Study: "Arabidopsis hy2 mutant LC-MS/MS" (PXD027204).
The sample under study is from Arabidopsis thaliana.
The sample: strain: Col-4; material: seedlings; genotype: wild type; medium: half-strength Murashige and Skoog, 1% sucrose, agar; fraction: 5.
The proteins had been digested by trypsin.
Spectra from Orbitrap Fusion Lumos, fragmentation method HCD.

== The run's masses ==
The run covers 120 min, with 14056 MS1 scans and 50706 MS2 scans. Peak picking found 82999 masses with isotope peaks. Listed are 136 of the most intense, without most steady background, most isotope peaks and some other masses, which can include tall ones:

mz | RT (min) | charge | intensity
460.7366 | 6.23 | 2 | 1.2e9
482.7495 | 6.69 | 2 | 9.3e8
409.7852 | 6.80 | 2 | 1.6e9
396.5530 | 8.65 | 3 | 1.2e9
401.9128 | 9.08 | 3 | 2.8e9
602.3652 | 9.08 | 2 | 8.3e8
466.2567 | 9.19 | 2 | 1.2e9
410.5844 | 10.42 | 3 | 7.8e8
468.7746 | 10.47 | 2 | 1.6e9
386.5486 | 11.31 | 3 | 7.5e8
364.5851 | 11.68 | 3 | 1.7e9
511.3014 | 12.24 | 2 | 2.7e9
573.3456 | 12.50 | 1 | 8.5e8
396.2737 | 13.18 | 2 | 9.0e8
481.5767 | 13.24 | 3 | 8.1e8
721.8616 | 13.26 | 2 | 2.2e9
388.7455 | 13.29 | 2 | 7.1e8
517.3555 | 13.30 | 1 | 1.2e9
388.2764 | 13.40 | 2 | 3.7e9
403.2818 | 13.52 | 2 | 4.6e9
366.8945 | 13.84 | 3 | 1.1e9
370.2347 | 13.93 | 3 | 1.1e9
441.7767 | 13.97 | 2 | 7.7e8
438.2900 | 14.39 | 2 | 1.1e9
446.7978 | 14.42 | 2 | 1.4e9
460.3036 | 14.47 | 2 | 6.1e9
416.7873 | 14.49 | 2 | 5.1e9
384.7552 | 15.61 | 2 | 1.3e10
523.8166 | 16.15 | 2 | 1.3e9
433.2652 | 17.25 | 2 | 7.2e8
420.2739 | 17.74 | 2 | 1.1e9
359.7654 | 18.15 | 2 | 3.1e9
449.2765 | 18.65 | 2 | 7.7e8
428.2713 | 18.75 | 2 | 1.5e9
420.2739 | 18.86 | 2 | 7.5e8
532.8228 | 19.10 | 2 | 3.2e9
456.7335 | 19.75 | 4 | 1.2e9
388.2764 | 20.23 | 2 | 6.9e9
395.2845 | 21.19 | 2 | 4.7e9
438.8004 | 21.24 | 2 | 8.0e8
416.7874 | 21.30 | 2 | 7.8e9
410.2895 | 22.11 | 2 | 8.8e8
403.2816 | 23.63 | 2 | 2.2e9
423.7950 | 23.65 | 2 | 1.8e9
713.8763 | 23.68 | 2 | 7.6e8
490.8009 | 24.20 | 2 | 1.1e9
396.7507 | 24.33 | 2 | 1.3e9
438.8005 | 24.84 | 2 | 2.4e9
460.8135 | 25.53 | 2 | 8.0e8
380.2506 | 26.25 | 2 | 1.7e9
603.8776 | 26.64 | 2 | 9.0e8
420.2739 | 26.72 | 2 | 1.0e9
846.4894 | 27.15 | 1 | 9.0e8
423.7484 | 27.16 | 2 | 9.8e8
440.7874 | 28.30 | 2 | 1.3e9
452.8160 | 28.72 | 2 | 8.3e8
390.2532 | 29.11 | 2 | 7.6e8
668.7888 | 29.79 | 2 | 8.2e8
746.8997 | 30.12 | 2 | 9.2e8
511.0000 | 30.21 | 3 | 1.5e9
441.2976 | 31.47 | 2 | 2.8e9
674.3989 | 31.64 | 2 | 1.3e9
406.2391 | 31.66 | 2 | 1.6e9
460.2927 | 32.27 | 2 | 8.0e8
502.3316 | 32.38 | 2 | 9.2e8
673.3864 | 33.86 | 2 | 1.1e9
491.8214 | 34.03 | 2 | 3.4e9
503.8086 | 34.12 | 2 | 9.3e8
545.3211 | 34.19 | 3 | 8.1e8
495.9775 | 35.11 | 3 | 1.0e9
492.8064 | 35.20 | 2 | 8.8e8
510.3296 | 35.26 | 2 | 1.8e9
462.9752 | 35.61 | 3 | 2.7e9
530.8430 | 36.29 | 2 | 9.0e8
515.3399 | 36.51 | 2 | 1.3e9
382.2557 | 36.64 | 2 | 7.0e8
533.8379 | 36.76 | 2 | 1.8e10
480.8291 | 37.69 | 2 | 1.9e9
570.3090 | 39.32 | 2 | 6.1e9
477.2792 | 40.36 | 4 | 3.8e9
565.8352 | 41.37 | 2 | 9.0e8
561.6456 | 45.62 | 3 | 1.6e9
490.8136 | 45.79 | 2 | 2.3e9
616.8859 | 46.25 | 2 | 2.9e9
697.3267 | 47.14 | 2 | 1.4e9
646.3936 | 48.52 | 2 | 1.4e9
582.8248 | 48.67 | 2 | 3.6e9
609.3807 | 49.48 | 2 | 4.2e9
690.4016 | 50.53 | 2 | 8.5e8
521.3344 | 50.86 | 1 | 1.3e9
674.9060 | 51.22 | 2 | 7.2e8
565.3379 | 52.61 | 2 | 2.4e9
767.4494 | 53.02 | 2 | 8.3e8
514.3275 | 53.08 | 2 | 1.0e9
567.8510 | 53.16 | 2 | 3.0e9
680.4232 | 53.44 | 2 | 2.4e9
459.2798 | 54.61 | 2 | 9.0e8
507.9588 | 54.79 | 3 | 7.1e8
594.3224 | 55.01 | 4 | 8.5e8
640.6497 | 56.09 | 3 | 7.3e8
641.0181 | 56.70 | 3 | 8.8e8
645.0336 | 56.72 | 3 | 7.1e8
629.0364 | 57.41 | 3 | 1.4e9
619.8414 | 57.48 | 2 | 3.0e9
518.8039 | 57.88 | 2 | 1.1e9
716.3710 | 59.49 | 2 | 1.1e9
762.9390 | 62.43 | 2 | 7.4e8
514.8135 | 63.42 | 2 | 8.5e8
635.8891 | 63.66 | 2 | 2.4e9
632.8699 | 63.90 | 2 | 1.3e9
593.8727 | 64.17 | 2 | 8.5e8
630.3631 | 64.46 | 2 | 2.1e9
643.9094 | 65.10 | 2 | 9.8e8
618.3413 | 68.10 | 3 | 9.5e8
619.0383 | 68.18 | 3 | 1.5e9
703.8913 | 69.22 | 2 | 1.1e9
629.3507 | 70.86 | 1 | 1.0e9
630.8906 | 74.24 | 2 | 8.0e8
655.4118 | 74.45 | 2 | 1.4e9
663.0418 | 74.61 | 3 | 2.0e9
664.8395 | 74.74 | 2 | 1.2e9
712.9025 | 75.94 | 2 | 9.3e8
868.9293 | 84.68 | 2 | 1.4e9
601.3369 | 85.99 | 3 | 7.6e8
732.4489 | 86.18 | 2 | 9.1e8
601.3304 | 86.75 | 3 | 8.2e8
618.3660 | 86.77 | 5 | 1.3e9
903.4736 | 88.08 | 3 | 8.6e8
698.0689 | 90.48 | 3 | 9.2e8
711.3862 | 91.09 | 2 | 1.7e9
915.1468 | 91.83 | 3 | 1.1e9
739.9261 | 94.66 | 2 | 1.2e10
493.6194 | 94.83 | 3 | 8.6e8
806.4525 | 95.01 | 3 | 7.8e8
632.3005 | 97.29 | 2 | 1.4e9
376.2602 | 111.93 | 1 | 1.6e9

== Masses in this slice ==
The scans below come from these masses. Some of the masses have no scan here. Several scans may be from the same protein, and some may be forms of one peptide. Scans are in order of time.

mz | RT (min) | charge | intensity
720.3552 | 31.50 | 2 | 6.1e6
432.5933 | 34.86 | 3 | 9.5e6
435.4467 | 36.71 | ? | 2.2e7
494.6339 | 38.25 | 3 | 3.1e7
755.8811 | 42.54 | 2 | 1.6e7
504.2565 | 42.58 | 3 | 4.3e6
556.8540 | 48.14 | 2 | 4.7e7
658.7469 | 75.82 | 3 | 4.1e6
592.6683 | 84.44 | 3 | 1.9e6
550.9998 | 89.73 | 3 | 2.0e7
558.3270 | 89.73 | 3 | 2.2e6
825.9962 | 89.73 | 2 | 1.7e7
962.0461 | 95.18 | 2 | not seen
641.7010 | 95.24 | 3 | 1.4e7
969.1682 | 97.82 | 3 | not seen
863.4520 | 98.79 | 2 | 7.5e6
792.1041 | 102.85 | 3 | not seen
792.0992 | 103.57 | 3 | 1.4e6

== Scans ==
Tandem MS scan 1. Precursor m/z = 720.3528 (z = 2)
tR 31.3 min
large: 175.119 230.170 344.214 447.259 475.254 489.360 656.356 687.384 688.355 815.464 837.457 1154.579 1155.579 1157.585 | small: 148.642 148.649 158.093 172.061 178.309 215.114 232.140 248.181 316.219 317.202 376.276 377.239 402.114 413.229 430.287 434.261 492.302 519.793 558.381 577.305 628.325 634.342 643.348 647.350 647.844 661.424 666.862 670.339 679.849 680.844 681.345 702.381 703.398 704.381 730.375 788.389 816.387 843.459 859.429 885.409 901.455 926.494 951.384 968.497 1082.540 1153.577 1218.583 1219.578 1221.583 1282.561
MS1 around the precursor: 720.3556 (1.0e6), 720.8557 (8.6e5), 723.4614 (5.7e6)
Assigned peaks: 158.093 y1-NH3; 175.119 y1; 215.114 y2-NH3; 230.170 cleaved tag; 232.140 y2; 316.219 a1; 344.214 b1; 447.259 a2; 475.254 b2; 688.355 precursor-CH4SO 2+; 702.381 a5; 730.375 b5; 815.464 a6; 843.459 b6; 901.455 y9-CH4SO; 926.494 b7-CH4SO
Peptide: (+229.16)-NMPGTIM(+15.99)AM(+15.99)GR
Posterior probability: 60%
Runners-up: anything else (confidence 40%)

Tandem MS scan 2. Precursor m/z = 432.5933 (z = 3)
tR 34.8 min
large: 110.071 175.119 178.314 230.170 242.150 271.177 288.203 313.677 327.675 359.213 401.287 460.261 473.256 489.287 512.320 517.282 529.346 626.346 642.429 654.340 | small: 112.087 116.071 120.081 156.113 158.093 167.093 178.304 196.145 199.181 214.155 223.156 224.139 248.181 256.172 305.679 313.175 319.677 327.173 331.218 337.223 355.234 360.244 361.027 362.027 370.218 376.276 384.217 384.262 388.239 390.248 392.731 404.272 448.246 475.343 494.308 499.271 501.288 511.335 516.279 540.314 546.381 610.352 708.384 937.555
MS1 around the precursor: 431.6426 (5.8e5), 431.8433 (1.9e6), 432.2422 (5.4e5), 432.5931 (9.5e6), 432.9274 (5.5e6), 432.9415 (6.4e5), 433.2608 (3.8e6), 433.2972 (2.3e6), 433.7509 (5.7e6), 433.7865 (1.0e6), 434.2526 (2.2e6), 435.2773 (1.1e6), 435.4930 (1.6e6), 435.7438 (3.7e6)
Assigned peaks: 110.071 imm. H; 112.087 imm. R-NH3; 158.093 y1-NH3; 175.119 y1; 214.155 internal IQ-CO; 230.170 cleaved tag; 242.150 internal IQ; 271.177 y2-NH3; 288.203 y2; 327.675 b4 2+; 331.218 a1; 355.234 internal IQI; 359.213 b1; 384.217 b5 2+; 384.262 y3-NH3; 390.248 y6 2+; 401.287 y3; 448.246 b6 2+; 460.261 b2; 489.287 a3; 499.271 b3-H2O; 511.335 y4-H2O; 512.320 y4-NH3; 517.282 b3; 529.346 y4; 626.346 a4; 642.429 y5; 654.340 b4; 937.555 y8
Peptide: (+229.16)-ETGHIQILR
Posterior probability: 99%
Runners-up: none

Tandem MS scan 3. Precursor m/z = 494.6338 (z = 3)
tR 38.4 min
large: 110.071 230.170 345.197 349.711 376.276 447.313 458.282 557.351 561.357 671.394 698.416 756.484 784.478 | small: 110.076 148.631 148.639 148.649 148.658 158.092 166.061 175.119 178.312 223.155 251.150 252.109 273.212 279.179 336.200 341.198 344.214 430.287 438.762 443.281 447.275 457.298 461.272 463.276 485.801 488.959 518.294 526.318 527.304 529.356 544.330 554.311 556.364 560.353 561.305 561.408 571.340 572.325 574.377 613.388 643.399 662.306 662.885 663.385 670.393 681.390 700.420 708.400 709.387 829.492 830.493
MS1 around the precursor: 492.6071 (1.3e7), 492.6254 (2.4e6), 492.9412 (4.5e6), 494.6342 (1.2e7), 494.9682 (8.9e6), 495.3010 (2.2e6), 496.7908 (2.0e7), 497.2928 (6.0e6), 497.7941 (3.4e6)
Assigned peaks: 110.071 imm. H; 223.155 internal IH-CO; 230.170 cleaved tag; 251.150 internal IH; 252.109 internal HN; 341.198 y4-NH3 2+; 345.197 b1; 349.711 y4 2+; 376.276 y1; 430.287 a2; 447.313 y2; 458.282 b2; 461.272 b6 2+; 463.276 y6 2+; 488.959 precursor-NH3 3+; 518.294 b7 2+; 529.356 a3; 544.330 y3-NH3; 557.351 b3; 561.357 y3; 643.399 a4; 671.394 b4; 681.390 y4-NH3; 698.416 y4; 756.484 a5; 784.478 b5
Peptide: (+229.16)-DIVNIHNAK(+229.16)
Posterior probability: 99%
Runners-up: none

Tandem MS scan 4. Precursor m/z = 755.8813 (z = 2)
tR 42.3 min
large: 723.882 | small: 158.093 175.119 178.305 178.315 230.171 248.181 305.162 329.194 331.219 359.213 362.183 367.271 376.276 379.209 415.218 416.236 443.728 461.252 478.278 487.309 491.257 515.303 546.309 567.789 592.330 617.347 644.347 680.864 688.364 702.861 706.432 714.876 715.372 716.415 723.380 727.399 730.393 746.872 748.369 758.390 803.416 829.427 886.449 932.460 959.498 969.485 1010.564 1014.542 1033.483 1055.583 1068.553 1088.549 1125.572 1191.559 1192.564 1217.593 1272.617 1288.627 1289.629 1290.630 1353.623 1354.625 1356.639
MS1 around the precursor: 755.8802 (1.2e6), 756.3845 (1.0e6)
Assigned peaks: 158.093 y1-NH3; 175.119 y1; 230.171 cleaved tag; 305.162 y2-NH3; 331.219 a1; 359.213 b1; 362.183 y3-NH3; 379.209 y3; 416.236 b2; 461.252 y4-NH3; 478.278 y4; 487.309 a3; 515.303 b3; 644.347 b4; 723.882 precursor-CH4SO 2+; 730.393 a5; 746.872 precursor-H2O 2+; 758.390 b5; 803.416 y8-CH4SO; 829.427 b6; 886.449 b7; 932.460 y9-CH4SO; 969.485 b8-CH4SO; 1033.483 b8; 1068.553 b9-CH4SO; 1088.549 y11-CH4SO; 1125.572 b10-CH4SO
Peptide: (+229.16)-EGVENAGM(+15.99)VGFR
Posterior probability: 99%
Runners-up: none

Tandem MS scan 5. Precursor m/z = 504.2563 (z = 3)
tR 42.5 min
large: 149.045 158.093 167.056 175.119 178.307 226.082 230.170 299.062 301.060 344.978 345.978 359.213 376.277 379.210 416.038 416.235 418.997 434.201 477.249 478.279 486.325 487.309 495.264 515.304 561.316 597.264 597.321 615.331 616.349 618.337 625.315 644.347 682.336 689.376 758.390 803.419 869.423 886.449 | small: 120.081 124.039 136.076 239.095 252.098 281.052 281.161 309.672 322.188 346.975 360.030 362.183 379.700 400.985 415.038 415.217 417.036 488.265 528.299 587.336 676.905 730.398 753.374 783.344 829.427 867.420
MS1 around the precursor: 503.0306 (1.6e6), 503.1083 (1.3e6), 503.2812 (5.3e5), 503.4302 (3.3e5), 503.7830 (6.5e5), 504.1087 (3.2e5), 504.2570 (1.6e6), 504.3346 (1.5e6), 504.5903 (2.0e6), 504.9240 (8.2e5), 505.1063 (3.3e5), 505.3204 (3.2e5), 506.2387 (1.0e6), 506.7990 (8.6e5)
The same neutral mass as scan 4, in a different charge state and at about the same time. The peaks in common include that scan's b3, b4, b5, b6, b7, y1, y3 and y4.
Assigned peaks: 120.081 imm. F; 158.093 y1-NH3; 175.119 y1; 230.170 cleaved tag; 322.188 y2; 359.213 b1; 362.183 y3-NH3; 379.210 y3; 416.235 b2; 478.279 y4; 487.309 a3; 515.304 b3; 561.316 y5-CH4SO; 616.349 a4; 618.337 y6-CH4SO; 625.315 y5; 644.347 b4; 682.336 y6; 689.376 y7-CH4SO; 730.398 a5; 753.374 y7; 758.390 b5; 803.419 y8-CH4SO; 829.427 b6; 867.420 y8; 869.423 b7-NH3; 886.449 b7
Peptide: (+229.16)-EGVENAGM(+15.99)VGFR
Posterior probability: 99%
Runners-up: none

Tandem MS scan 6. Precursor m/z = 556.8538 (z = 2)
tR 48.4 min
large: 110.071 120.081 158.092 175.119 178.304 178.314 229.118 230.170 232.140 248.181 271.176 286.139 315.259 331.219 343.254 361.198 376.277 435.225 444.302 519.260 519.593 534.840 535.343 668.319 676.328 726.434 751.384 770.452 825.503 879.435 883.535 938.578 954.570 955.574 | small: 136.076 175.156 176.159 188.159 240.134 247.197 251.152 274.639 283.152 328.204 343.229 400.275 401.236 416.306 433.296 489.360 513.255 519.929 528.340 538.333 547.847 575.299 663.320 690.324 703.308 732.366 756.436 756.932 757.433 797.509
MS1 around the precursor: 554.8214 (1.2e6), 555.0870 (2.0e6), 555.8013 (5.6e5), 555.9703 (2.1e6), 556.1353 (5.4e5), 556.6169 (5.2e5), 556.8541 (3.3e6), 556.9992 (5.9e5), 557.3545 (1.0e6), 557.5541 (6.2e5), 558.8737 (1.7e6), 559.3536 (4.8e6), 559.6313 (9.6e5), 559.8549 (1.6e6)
Assigned peaks: 158.092 y1-NH3; 175.119 y1; 230.170 cleaved tag; 271.176 y2-NH3; 315.259 a1; 343.254 b1; 400.275 b2; 538.333 y5-NH3; 547.847 precursor-H2O 2+; 726.434 b6; 770.452 y8; 797.509 a7; 825.503 b7; 938.578 b8
Peptide: (+229.16)-IGGTPAVLR
Posterior probability: 95%
Runners-up: none

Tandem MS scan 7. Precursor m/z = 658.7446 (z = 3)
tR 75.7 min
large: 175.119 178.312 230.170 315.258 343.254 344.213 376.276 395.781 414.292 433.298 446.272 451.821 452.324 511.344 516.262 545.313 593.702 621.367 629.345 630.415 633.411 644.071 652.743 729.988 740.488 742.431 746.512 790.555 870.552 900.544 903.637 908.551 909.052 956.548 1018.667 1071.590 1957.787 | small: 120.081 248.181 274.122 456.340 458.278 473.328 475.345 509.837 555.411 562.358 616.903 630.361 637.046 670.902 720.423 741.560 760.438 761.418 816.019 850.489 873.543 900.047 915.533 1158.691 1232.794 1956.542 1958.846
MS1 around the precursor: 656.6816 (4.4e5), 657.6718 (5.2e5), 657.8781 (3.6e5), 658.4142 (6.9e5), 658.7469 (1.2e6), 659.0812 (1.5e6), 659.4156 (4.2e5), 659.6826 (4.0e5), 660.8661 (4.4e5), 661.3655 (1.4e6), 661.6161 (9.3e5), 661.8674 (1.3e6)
Assigned peaks: 230.170 cleaved tag; 344.213 b1; 376.276 y1; 395.781 y3 2+; 452.324 y4 2+; 509.837 y5 2+; 516.262 b3; 616.903 y7 2+; 629.345 b4; 652.743 precursor-H2O 3+; 729.988 y9 2+; 742.431 b5; 790.555 y3; 903.637 y4; 1018.667 y5; 1071.590 b8; 1232.794 y7
Peptide: (+229.16)-NGDIITIDIGK(+229.16)K(+229.16)
Posterior probability: 99%
Runners-up: none

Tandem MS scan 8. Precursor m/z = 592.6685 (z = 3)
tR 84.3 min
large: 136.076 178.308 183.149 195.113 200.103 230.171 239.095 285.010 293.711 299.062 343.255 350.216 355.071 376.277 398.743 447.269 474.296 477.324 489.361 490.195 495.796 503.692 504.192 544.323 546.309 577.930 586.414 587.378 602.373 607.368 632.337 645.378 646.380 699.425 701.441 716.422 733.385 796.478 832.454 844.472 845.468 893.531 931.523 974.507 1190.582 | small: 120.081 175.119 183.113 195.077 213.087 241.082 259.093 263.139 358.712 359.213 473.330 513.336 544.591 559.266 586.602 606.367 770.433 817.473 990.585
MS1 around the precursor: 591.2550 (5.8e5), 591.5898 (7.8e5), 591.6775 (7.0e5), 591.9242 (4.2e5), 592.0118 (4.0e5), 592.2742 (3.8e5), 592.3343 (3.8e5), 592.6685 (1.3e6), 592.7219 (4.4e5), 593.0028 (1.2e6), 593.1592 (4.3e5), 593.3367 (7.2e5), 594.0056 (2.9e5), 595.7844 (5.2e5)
Assigned peaks: 230.171 cleaved tag; 293.711 y3 2+; 343.255 b1; 376.277 y1; 474.296 b2; 489.361 y2; 586.414 y3; 587.378 b3; 701.441 y4; 716.422 b4; 817.473 a5; 845.468 b5; 931.523 y6; 974.507 b6; 1190.582 b8
Peptide: (+229.16)-IMLEEETDPLK(+229.16)
Posterior probability: 99%
Runners-up: none

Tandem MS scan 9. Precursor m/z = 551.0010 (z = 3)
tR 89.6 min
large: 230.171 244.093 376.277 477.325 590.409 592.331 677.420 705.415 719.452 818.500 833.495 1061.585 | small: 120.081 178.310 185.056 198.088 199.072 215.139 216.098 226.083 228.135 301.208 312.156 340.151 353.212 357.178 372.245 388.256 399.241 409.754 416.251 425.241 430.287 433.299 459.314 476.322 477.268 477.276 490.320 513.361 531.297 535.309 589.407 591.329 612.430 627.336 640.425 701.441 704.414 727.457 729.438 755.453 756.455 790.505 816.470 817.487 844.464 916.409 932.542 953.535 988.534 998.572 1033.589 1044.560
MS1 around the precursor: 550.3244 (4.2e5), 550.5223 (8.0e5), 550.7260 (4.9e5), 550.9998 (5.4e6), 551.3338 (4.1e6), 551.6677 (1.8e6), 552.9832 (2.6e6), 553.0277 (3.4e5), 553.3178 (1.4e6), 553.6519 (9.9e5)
Assigned peaks: 215.139 internal IT; 216.098 internal NE-CO; 226.083 internal NE-H2O; 228.135 internal IN; 230.171 cleaved tag; 244.093 internal NE; 301.208 b1; 357.178 internal INE; 372.245 b2; 376.277 y1; 459.314 y2-H2O; 477.325 y2; 535.309 b3; 590.409 y3; 592.331 b4; 677.420 a5; 701.441 y4-H2O; 705.415 b5; 719.452 y4; 790.505 a6; 816.470 y5-NH3; 818.500 b6; 833.495 y5; 932.542 b7; 1033.589 a8; 1044.560 b8-NH3; 1061.585 b8
Peptide: (+229.16)-AAYGLINEITK(+229.16)
Posterior probability: 99%
Runners-up: none

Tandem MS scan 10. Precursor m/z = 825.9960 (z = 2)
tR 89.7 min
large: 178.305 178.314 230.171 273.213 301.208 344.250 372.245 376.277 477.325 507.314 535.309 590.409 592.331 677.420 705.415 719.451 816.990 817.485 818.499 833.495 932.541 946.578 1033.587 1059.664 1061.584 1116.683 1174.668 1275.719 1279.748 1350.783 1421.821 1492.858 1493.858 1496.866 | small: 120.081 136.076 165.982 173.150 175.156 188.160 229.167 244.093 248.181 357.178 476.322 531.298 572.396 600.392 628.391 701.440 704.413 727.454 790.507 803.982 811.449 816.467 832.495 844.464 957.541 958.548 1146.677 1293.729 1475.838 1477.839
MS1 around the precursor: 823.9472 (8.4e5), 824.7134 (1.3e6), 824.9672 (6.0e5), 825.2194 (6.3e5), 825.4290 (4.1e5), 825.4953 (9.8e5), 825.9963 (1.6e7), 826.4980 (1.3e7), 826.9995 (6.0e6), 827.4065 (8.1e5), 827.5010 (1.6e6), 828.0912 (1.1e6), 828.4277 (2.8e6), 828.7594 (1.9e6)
Same neutral mass as scan 9, in a different charge state and at about the same time. The peaks in common include scan 9's b6, b7, b8, y1, y2, y3, y4 and y5.
Assigned peaks: 136.076 imm. Y; 230.171 cleaved tag; 244.093 internal NE; 273.213 a1; 301.208 b1; 344.250 a2; 357.178 internal INE; 372.245 b2; 376.277 y1; 477.325 y2; 507.314 a3; 535.309 b3; 572.396 y3-H2O; 590.409 y3; 592.331 b4; 677.420 a5; 701.440 y4-H2O; 705.415 b5; 719.451 y4; 790.507 a6; 816.467 y5-NH3; 816.990 precursor-H2O 2+; 817.485 precursor-NH3 2+; 818.499 b6; 833.495 y5; 932.541 b7; 946.578 y6; 1033.587 a8; 1059.664 y7; 1061.584 b8; 1116.683 y8; 1146.677 a9; 1174.668 b9; 1275.719 b10; 1279.748 y9; 1350.783 y10
Peptide: (+229.16)-AAYGLINEITK(+229.16)
Posterior probability: 99%
Runners-up: none

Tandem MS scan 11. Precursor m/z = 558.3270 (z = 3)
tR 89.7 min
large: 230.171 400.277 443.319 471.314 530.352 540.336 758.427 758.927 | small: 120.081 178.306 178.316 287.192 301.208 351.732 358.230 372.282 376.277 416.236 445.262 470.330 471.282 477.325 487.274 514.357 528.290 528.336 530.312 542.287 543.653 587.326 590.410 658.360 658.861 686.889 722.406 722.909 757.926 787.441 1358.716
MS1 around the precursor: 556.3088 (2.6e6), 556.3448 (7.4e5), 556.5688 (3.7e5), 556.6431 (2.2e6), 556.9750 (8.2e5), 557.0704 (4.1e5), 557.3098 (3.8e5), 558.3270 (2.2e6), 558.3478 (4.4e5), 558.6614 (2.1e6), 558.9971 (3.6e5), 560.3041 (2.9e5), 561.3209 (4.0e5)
Assigned peaks: 230.171 cleaved tag; 287.192 y3-NH3 2+; 301.208 b1; 376.277 y1; 477.325 y2; 590.410 y3; 686.889 y10 2+
Peptide: (+229.16)-AAYGLINEITK(+229.16) plus a sodium ion in place of a proton (+21.982 Da), site not determined
Posterior probability: 40%
Runners-up: (+229.16)-AGWNK(+229.16)AINGQR (confidence 25%); anything else (confidence 35%)

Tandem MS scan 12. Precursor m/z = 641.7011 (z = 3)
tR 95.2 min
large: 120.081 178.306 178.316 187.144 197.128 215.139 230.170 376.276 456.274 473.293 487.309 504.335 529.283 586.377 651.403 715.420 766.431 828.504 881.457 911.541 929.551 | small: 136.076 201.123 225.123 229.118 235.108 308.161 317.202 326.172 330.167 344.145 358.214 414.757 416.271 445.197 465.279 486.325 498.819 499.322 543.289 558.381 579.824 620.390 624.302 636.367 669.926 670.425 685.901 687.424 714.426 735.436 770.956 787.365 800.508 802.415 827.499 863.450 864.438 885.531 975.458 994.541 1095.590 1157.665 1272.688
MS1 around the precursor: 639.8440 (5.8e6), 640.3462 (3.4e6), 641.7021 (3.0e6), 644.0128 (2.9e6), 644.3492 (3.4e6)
Assigned peaks: 120.081 imm. F; 187.144 internal LT-CO; 197.128 internal LT-H2O; 201.123 internal LD-CO; 215.139 internal LT; 229.118 internal LD; 230.170 cleaved tag; 317.202 b1; 330.167 internal TLD; 344.145 internal LDD; 376.276 y1; 416.271 b2; 445.197 internal TLDD; 473.293 b3; 486.325 y2-H2O; 487.309 y2-NH3; 504.335 y2; 558.381 a4; 586.377 b4; 651.403 y3; 687.424 a5; 715.420 b5; 766.431 y4; 800.508 a6; 828.504 b6; 863.450 y5-H2O; 864.438 y5-NH3; 881.457 y5; 911.541 b7-H2O; 929.551 b7; 994.541 y6; 1095.590 y7; 1157.665 b9; 1272.688 b10
Peptide: (+229.16)-SVGLELTLDDFQK(+229.16)
Posterior probability: 99%
Runners-up: none

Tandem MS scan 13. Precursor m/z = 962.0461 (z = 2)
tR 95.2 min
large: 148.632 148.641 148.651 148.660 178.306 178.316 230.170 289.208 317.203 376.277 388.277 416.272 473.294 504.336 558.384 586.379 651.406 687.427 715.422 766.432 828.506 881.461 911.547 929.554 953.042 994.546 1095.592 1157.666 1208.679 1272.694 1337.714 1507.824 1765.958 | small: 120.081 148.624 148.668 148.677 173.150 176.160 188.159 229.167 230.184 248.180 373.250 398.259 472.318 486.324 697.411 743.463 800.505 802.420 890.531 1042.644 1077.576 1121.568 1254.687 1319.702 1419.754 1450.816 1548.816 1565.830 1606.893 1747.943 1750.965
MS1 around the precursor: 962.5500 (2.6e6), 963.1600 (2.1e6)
Same neutral mass as scan 12, at another charge and at about the same time. The peaks in common include scan 12's b10, y1, y2, y3, y4, y5, y6 and y7.
Assigned peaks: 120.081 imm. F; 230.170 cleaved tag; 289.208 a1; 317.203 b1; 376.277 y1; 388.277 a2; 398.259 b2-H2O; 416.272 b2; 473.294 b3; 486.324 y2-H2O; 504.336 y2; 558.384 a4; 586.379 b4; 651.406 y3; 687.427 a5; 697.411 b5-H2O; 715.422 b5; 766.432 y4; 828.506 b6; 881.461 y5; 911.547 b7-H2O; 929.554 b7; 953.042 precursor-H2O 2+; 994.546 y6; 1042.644 b8; 1077.576 y7-H2O; 1095.592 y7; 1157.666 b9; 1208.679 y8; 1254.687 b10-H2O; 1272.694 b10; 1319.702 y9-H2O; 1337.714 y9; 1419.754 b11; 1450.816 y10; 1507.824 y11; 1606.893 y12
Peptide: (+229.16)-SVGLELTLDDFQK(+229.16)
Posterior probability: 99%
Runners-up: none

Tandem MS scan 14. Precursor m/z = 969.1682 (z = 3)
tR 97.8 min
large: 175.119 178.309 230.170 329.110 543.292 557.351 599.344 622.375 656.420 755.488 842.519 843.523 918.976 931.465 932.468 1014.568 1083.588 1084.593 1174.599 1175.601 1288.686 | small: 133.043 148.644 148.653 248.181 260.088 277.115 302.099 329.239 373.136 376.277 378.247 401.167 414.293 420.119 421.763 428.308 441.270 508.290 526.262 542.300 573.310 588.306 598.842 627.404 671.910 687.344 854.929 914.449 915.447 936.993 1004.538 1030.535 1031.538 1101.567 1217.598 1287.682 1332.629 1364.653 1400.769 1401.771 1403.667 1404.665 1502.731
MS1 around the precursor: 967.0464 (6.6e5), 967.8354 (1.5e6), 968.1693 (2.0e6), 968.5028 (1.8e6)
Assigned peaks: none
Peptide: no reliable match
Several fragments fit a peptide of similar m/z: (+229.16)-VVEVVSGDC(+57.02)LIVADDAVPFGSPAAER [z=3] - 175.119 y1; 428.308 b2; 543.292 y5; 557.351 b3; 656.420 b4; 687.344 y7; 755.488 b5; 842.519 b6; 931.465 y9; 1014.568 b8; 1030.535 y10; 1101.567 y11; 1174.599 b9; 1287.682 b10; 1400.769 b11

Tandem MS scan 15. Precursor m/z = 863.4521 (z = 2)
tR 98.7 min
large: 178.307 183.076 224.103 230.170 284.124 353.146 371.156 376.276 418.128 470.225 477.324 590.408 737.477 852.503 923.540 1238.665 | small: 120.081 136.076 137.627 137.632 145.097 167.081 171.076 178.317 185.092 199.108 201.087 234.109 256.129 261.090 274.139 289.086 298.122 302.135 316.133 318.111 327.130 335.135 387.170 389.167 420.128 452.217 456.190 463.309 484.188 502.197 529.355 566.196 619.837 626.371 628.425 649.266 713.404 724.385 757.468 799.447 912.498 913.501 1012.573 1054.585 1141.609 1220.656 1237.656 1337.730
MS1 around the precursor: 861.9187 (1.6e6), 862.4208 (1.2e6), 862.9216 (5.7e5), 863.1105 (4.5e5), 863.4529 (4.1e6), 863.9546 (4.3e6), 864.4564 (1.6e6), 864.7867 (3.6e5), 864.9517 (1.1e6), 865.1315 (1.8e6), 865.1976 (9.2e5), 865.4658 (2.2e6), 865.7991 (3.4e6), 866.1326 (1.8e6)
Assigned peaks: 120.081 imm. F; 167.081 internal PS-H2O; 183.076 b2-H2O; 185.092 internal PS; 201.087 b2; 230.170 cleaved tag; 274.139 a3; 284.124 b3-H2O; 298.122 internal PSM-H2O; 302.135 b3; 316.133 internal PSM; 318.111 internal MAD; 371.156 b4-H2O; 376.276 y1; 387.170 internal PSMA; 389.167 b4; 470.225 b5-H2O; 477.324 y2; 502.197 internal PSMAD; 590.408 y3; 619.837 y9 2+; 649.266 internal PSMADF; 737.477 y4; 852.503 y5; 923.540 y6; 1054.585 y7; 1141.609 y8; 1220.656 y9-H2O; 1238.665 y9; 1337.730 y10
Peptide: (+42.01)-SATSVPSMADFLTK(+229.16)
Posterior probability: 99%
Runners-up: none

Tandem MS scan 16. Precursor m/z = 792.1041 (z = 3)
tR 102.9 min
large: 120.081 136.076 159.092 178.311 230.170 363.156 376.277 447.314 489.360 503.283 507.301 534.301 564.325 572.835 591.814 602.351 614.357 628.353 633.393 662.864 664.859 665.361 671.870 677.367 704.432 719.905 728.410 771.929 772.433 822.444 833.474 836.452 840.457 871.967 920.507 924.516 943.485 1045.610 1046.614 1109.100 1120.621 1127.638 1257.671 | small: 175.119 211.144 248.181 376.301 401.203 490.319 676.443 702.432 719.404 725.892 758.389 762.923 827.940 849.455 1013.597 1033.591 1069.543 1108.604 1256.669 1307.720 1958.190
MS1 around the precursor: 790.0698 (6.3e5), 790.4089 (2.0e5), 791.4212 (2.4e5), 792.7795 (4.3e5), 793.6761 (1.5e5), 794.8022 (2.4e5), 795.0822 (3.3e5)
Assigned peaks: 159.092 imm. W; 175.119 y1; 230.170 cleaved tag; 503.283 b2; 602.351 b3; 677.367 y13 2+; 725.892 y14 2+; 840.457 y8-H2O; 924.516 b6; 1256.669 y12
Peptide: (+229.16)-SWVPPQPPPVAMAEAVEAIR
Posterior probability: 90%
Runners-up: none
Likely also present: (+229.16)-RVSAGLAENQSLSEAWAK(+229.16) [z=3] - 376.277 y1; 447.314 y2; 633.393 y3; 704.432 y4; 833.474 y5; 920.507 y6; 1013.597 b8; 1033.591 y7; 1120.621 y8; 1127.638 b9

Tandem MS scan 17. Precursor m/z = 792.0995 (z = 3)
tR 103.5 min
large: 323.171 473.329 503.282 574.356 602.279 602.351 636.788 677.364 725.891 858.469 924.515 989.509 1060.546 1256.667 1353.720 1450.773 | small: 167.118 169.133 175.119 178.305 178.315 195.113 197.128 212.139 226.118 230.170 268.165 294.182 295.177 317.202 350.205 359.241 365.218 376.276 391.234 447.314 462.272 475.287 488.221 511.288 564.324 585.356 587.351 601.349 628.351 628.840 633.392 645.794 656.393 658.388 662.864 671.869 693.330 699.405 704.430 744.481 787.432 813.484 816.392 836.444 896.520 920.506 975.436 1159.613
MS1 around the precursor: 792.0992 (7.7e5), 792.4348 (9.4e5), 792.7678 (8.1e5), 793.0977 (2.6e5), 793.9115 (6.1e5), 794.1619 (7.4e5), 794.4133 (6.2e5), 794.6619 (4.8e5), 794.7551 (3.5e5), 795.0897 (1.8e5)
The same precursor as scan 16. The peaks in common include scan 16's b2, b3, b6, y1, y12, y13 2+ and y14 2+.
Assigned peaks: 167.118 internal PP-CO; 169.133 internal VP-CO; 175.119 y1; 195.113 internal PP; 197.128 internal VP; 226.118 internal PQ; 230.170 cleaved tag; 268.165 internal PVA; 294.182 y5 2+; 317.202 b1; 323.171 internal PPQ; 359.241 y3; 365.218 internal PPVA; 391.234 internal PPPV; 462.272 internal PPPVA; 475.287 a2; 503.282 b2; 574.356 a3; 587.351 y5; 602.351 b3; 628.840 y12 2+; 658.388 y6; 677.364 y13 2+; 699.405 b4; 725.891 y14 2+; 787.432 y7; 858.469 y8; 896.520 a6; 924.515 b6; 989.509 y9; 1060.546 y10; 1159.613 y11; 1256.667 y12; 1353.720 y13; 1450.773 y14
Peptide: (+229.16)-SWVPPQPPPVAMAEAVEAIR
Posterior probability: 99%
Runners-up: none

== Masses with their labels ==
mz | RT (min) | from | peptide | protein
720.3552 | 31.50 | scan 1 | (+229.16)-NMPGTIM(+15.99)AM(+15.99)GR (uncertain) | DHAD, if the peptide is right
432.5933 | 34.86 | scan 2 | (+229.16)-ETGHIQILR | DHAD
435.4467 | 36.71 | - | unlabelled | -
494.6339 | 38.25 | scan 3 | (+229.16)-DIVNIHNAK(+229.16) | DCD
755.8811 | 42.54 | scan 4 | (+229.16)-EGVENAGM(+15.99)VGFR | DHAD
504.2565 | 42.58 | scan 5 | (+229.16)-EGVENAGM(+15.99)VGFR | DHAD
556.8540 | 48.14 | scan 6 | (+229.16)-IGGTPAVLR | DHAD
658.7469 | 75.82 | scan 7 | (+229.16)-NGDIITIDIGK(+229.16)K(+229.16) | DHAD
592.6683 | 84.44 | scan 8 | (+229.16)-IMLEEETDPLK(+229.16) | PEX14
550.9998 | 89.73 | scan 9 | (+229.16)-AAYGLINEITK(+229.16) | DCD
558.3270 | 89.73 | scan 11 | (+229.16)-AAYGLINEITK(+229.16) with a sodium ion in place of a proton (+21.982 Da) (unlocalised) (only a guess) | DCD, if the peptide is right
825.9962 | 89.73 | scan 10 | (+229.16)-AAYGLINEITK(+229.16) | DCD
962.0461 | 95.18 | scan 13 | (+229.16)-SVGLELTLDDFQK(+229.16) | DHAD
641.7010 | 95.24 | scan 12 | (+229.16)-SVGLELTLDDFQK(+229.16) | DHAD
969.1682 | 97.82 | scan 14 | unlabelled | -
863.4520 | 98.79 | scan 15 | (+42.01)-SATSVPSMADFLTK(+229.16) | DCD
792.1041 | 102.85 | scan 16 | (+229.16)-SWVPPQPPPVAMAEAVEAIR | PEX14
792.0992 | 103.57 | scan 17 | (+229.16)-SWVPPQPPPVAMAEAVEAIR | PEX14

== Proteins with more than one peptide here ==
- Scans 2, 4, 5, 6, 7, 12 and 13: 5 peptides of Dihydroxy-acid dehydratase, chloroplastic (DHAD, Q9LIR4). These scans cover residues 113-124, 334-346, 371-379, 425-433 and 549-560 of its 608 residues. Scan 1 may belong here too.
- Scans 3, 9, 10 and 15: 3 peptides of Bifunctional D-cysteine desulfhydrase/1-aminocyclopropane-1-carboxylate deaminase, mitochondrial (DCD, F4HYF3). These scans cover residues 21-34, 295-303 and 337-347 of its 401 residues. Scan 11 may belong here too.
- Scans 8, 16 and 17: 2 peptides of Peroxisomal membrane protein PEX14 (PEX14, Q9FXT6). These scans cover residues 188-198 and 427-446 of its 507 residues.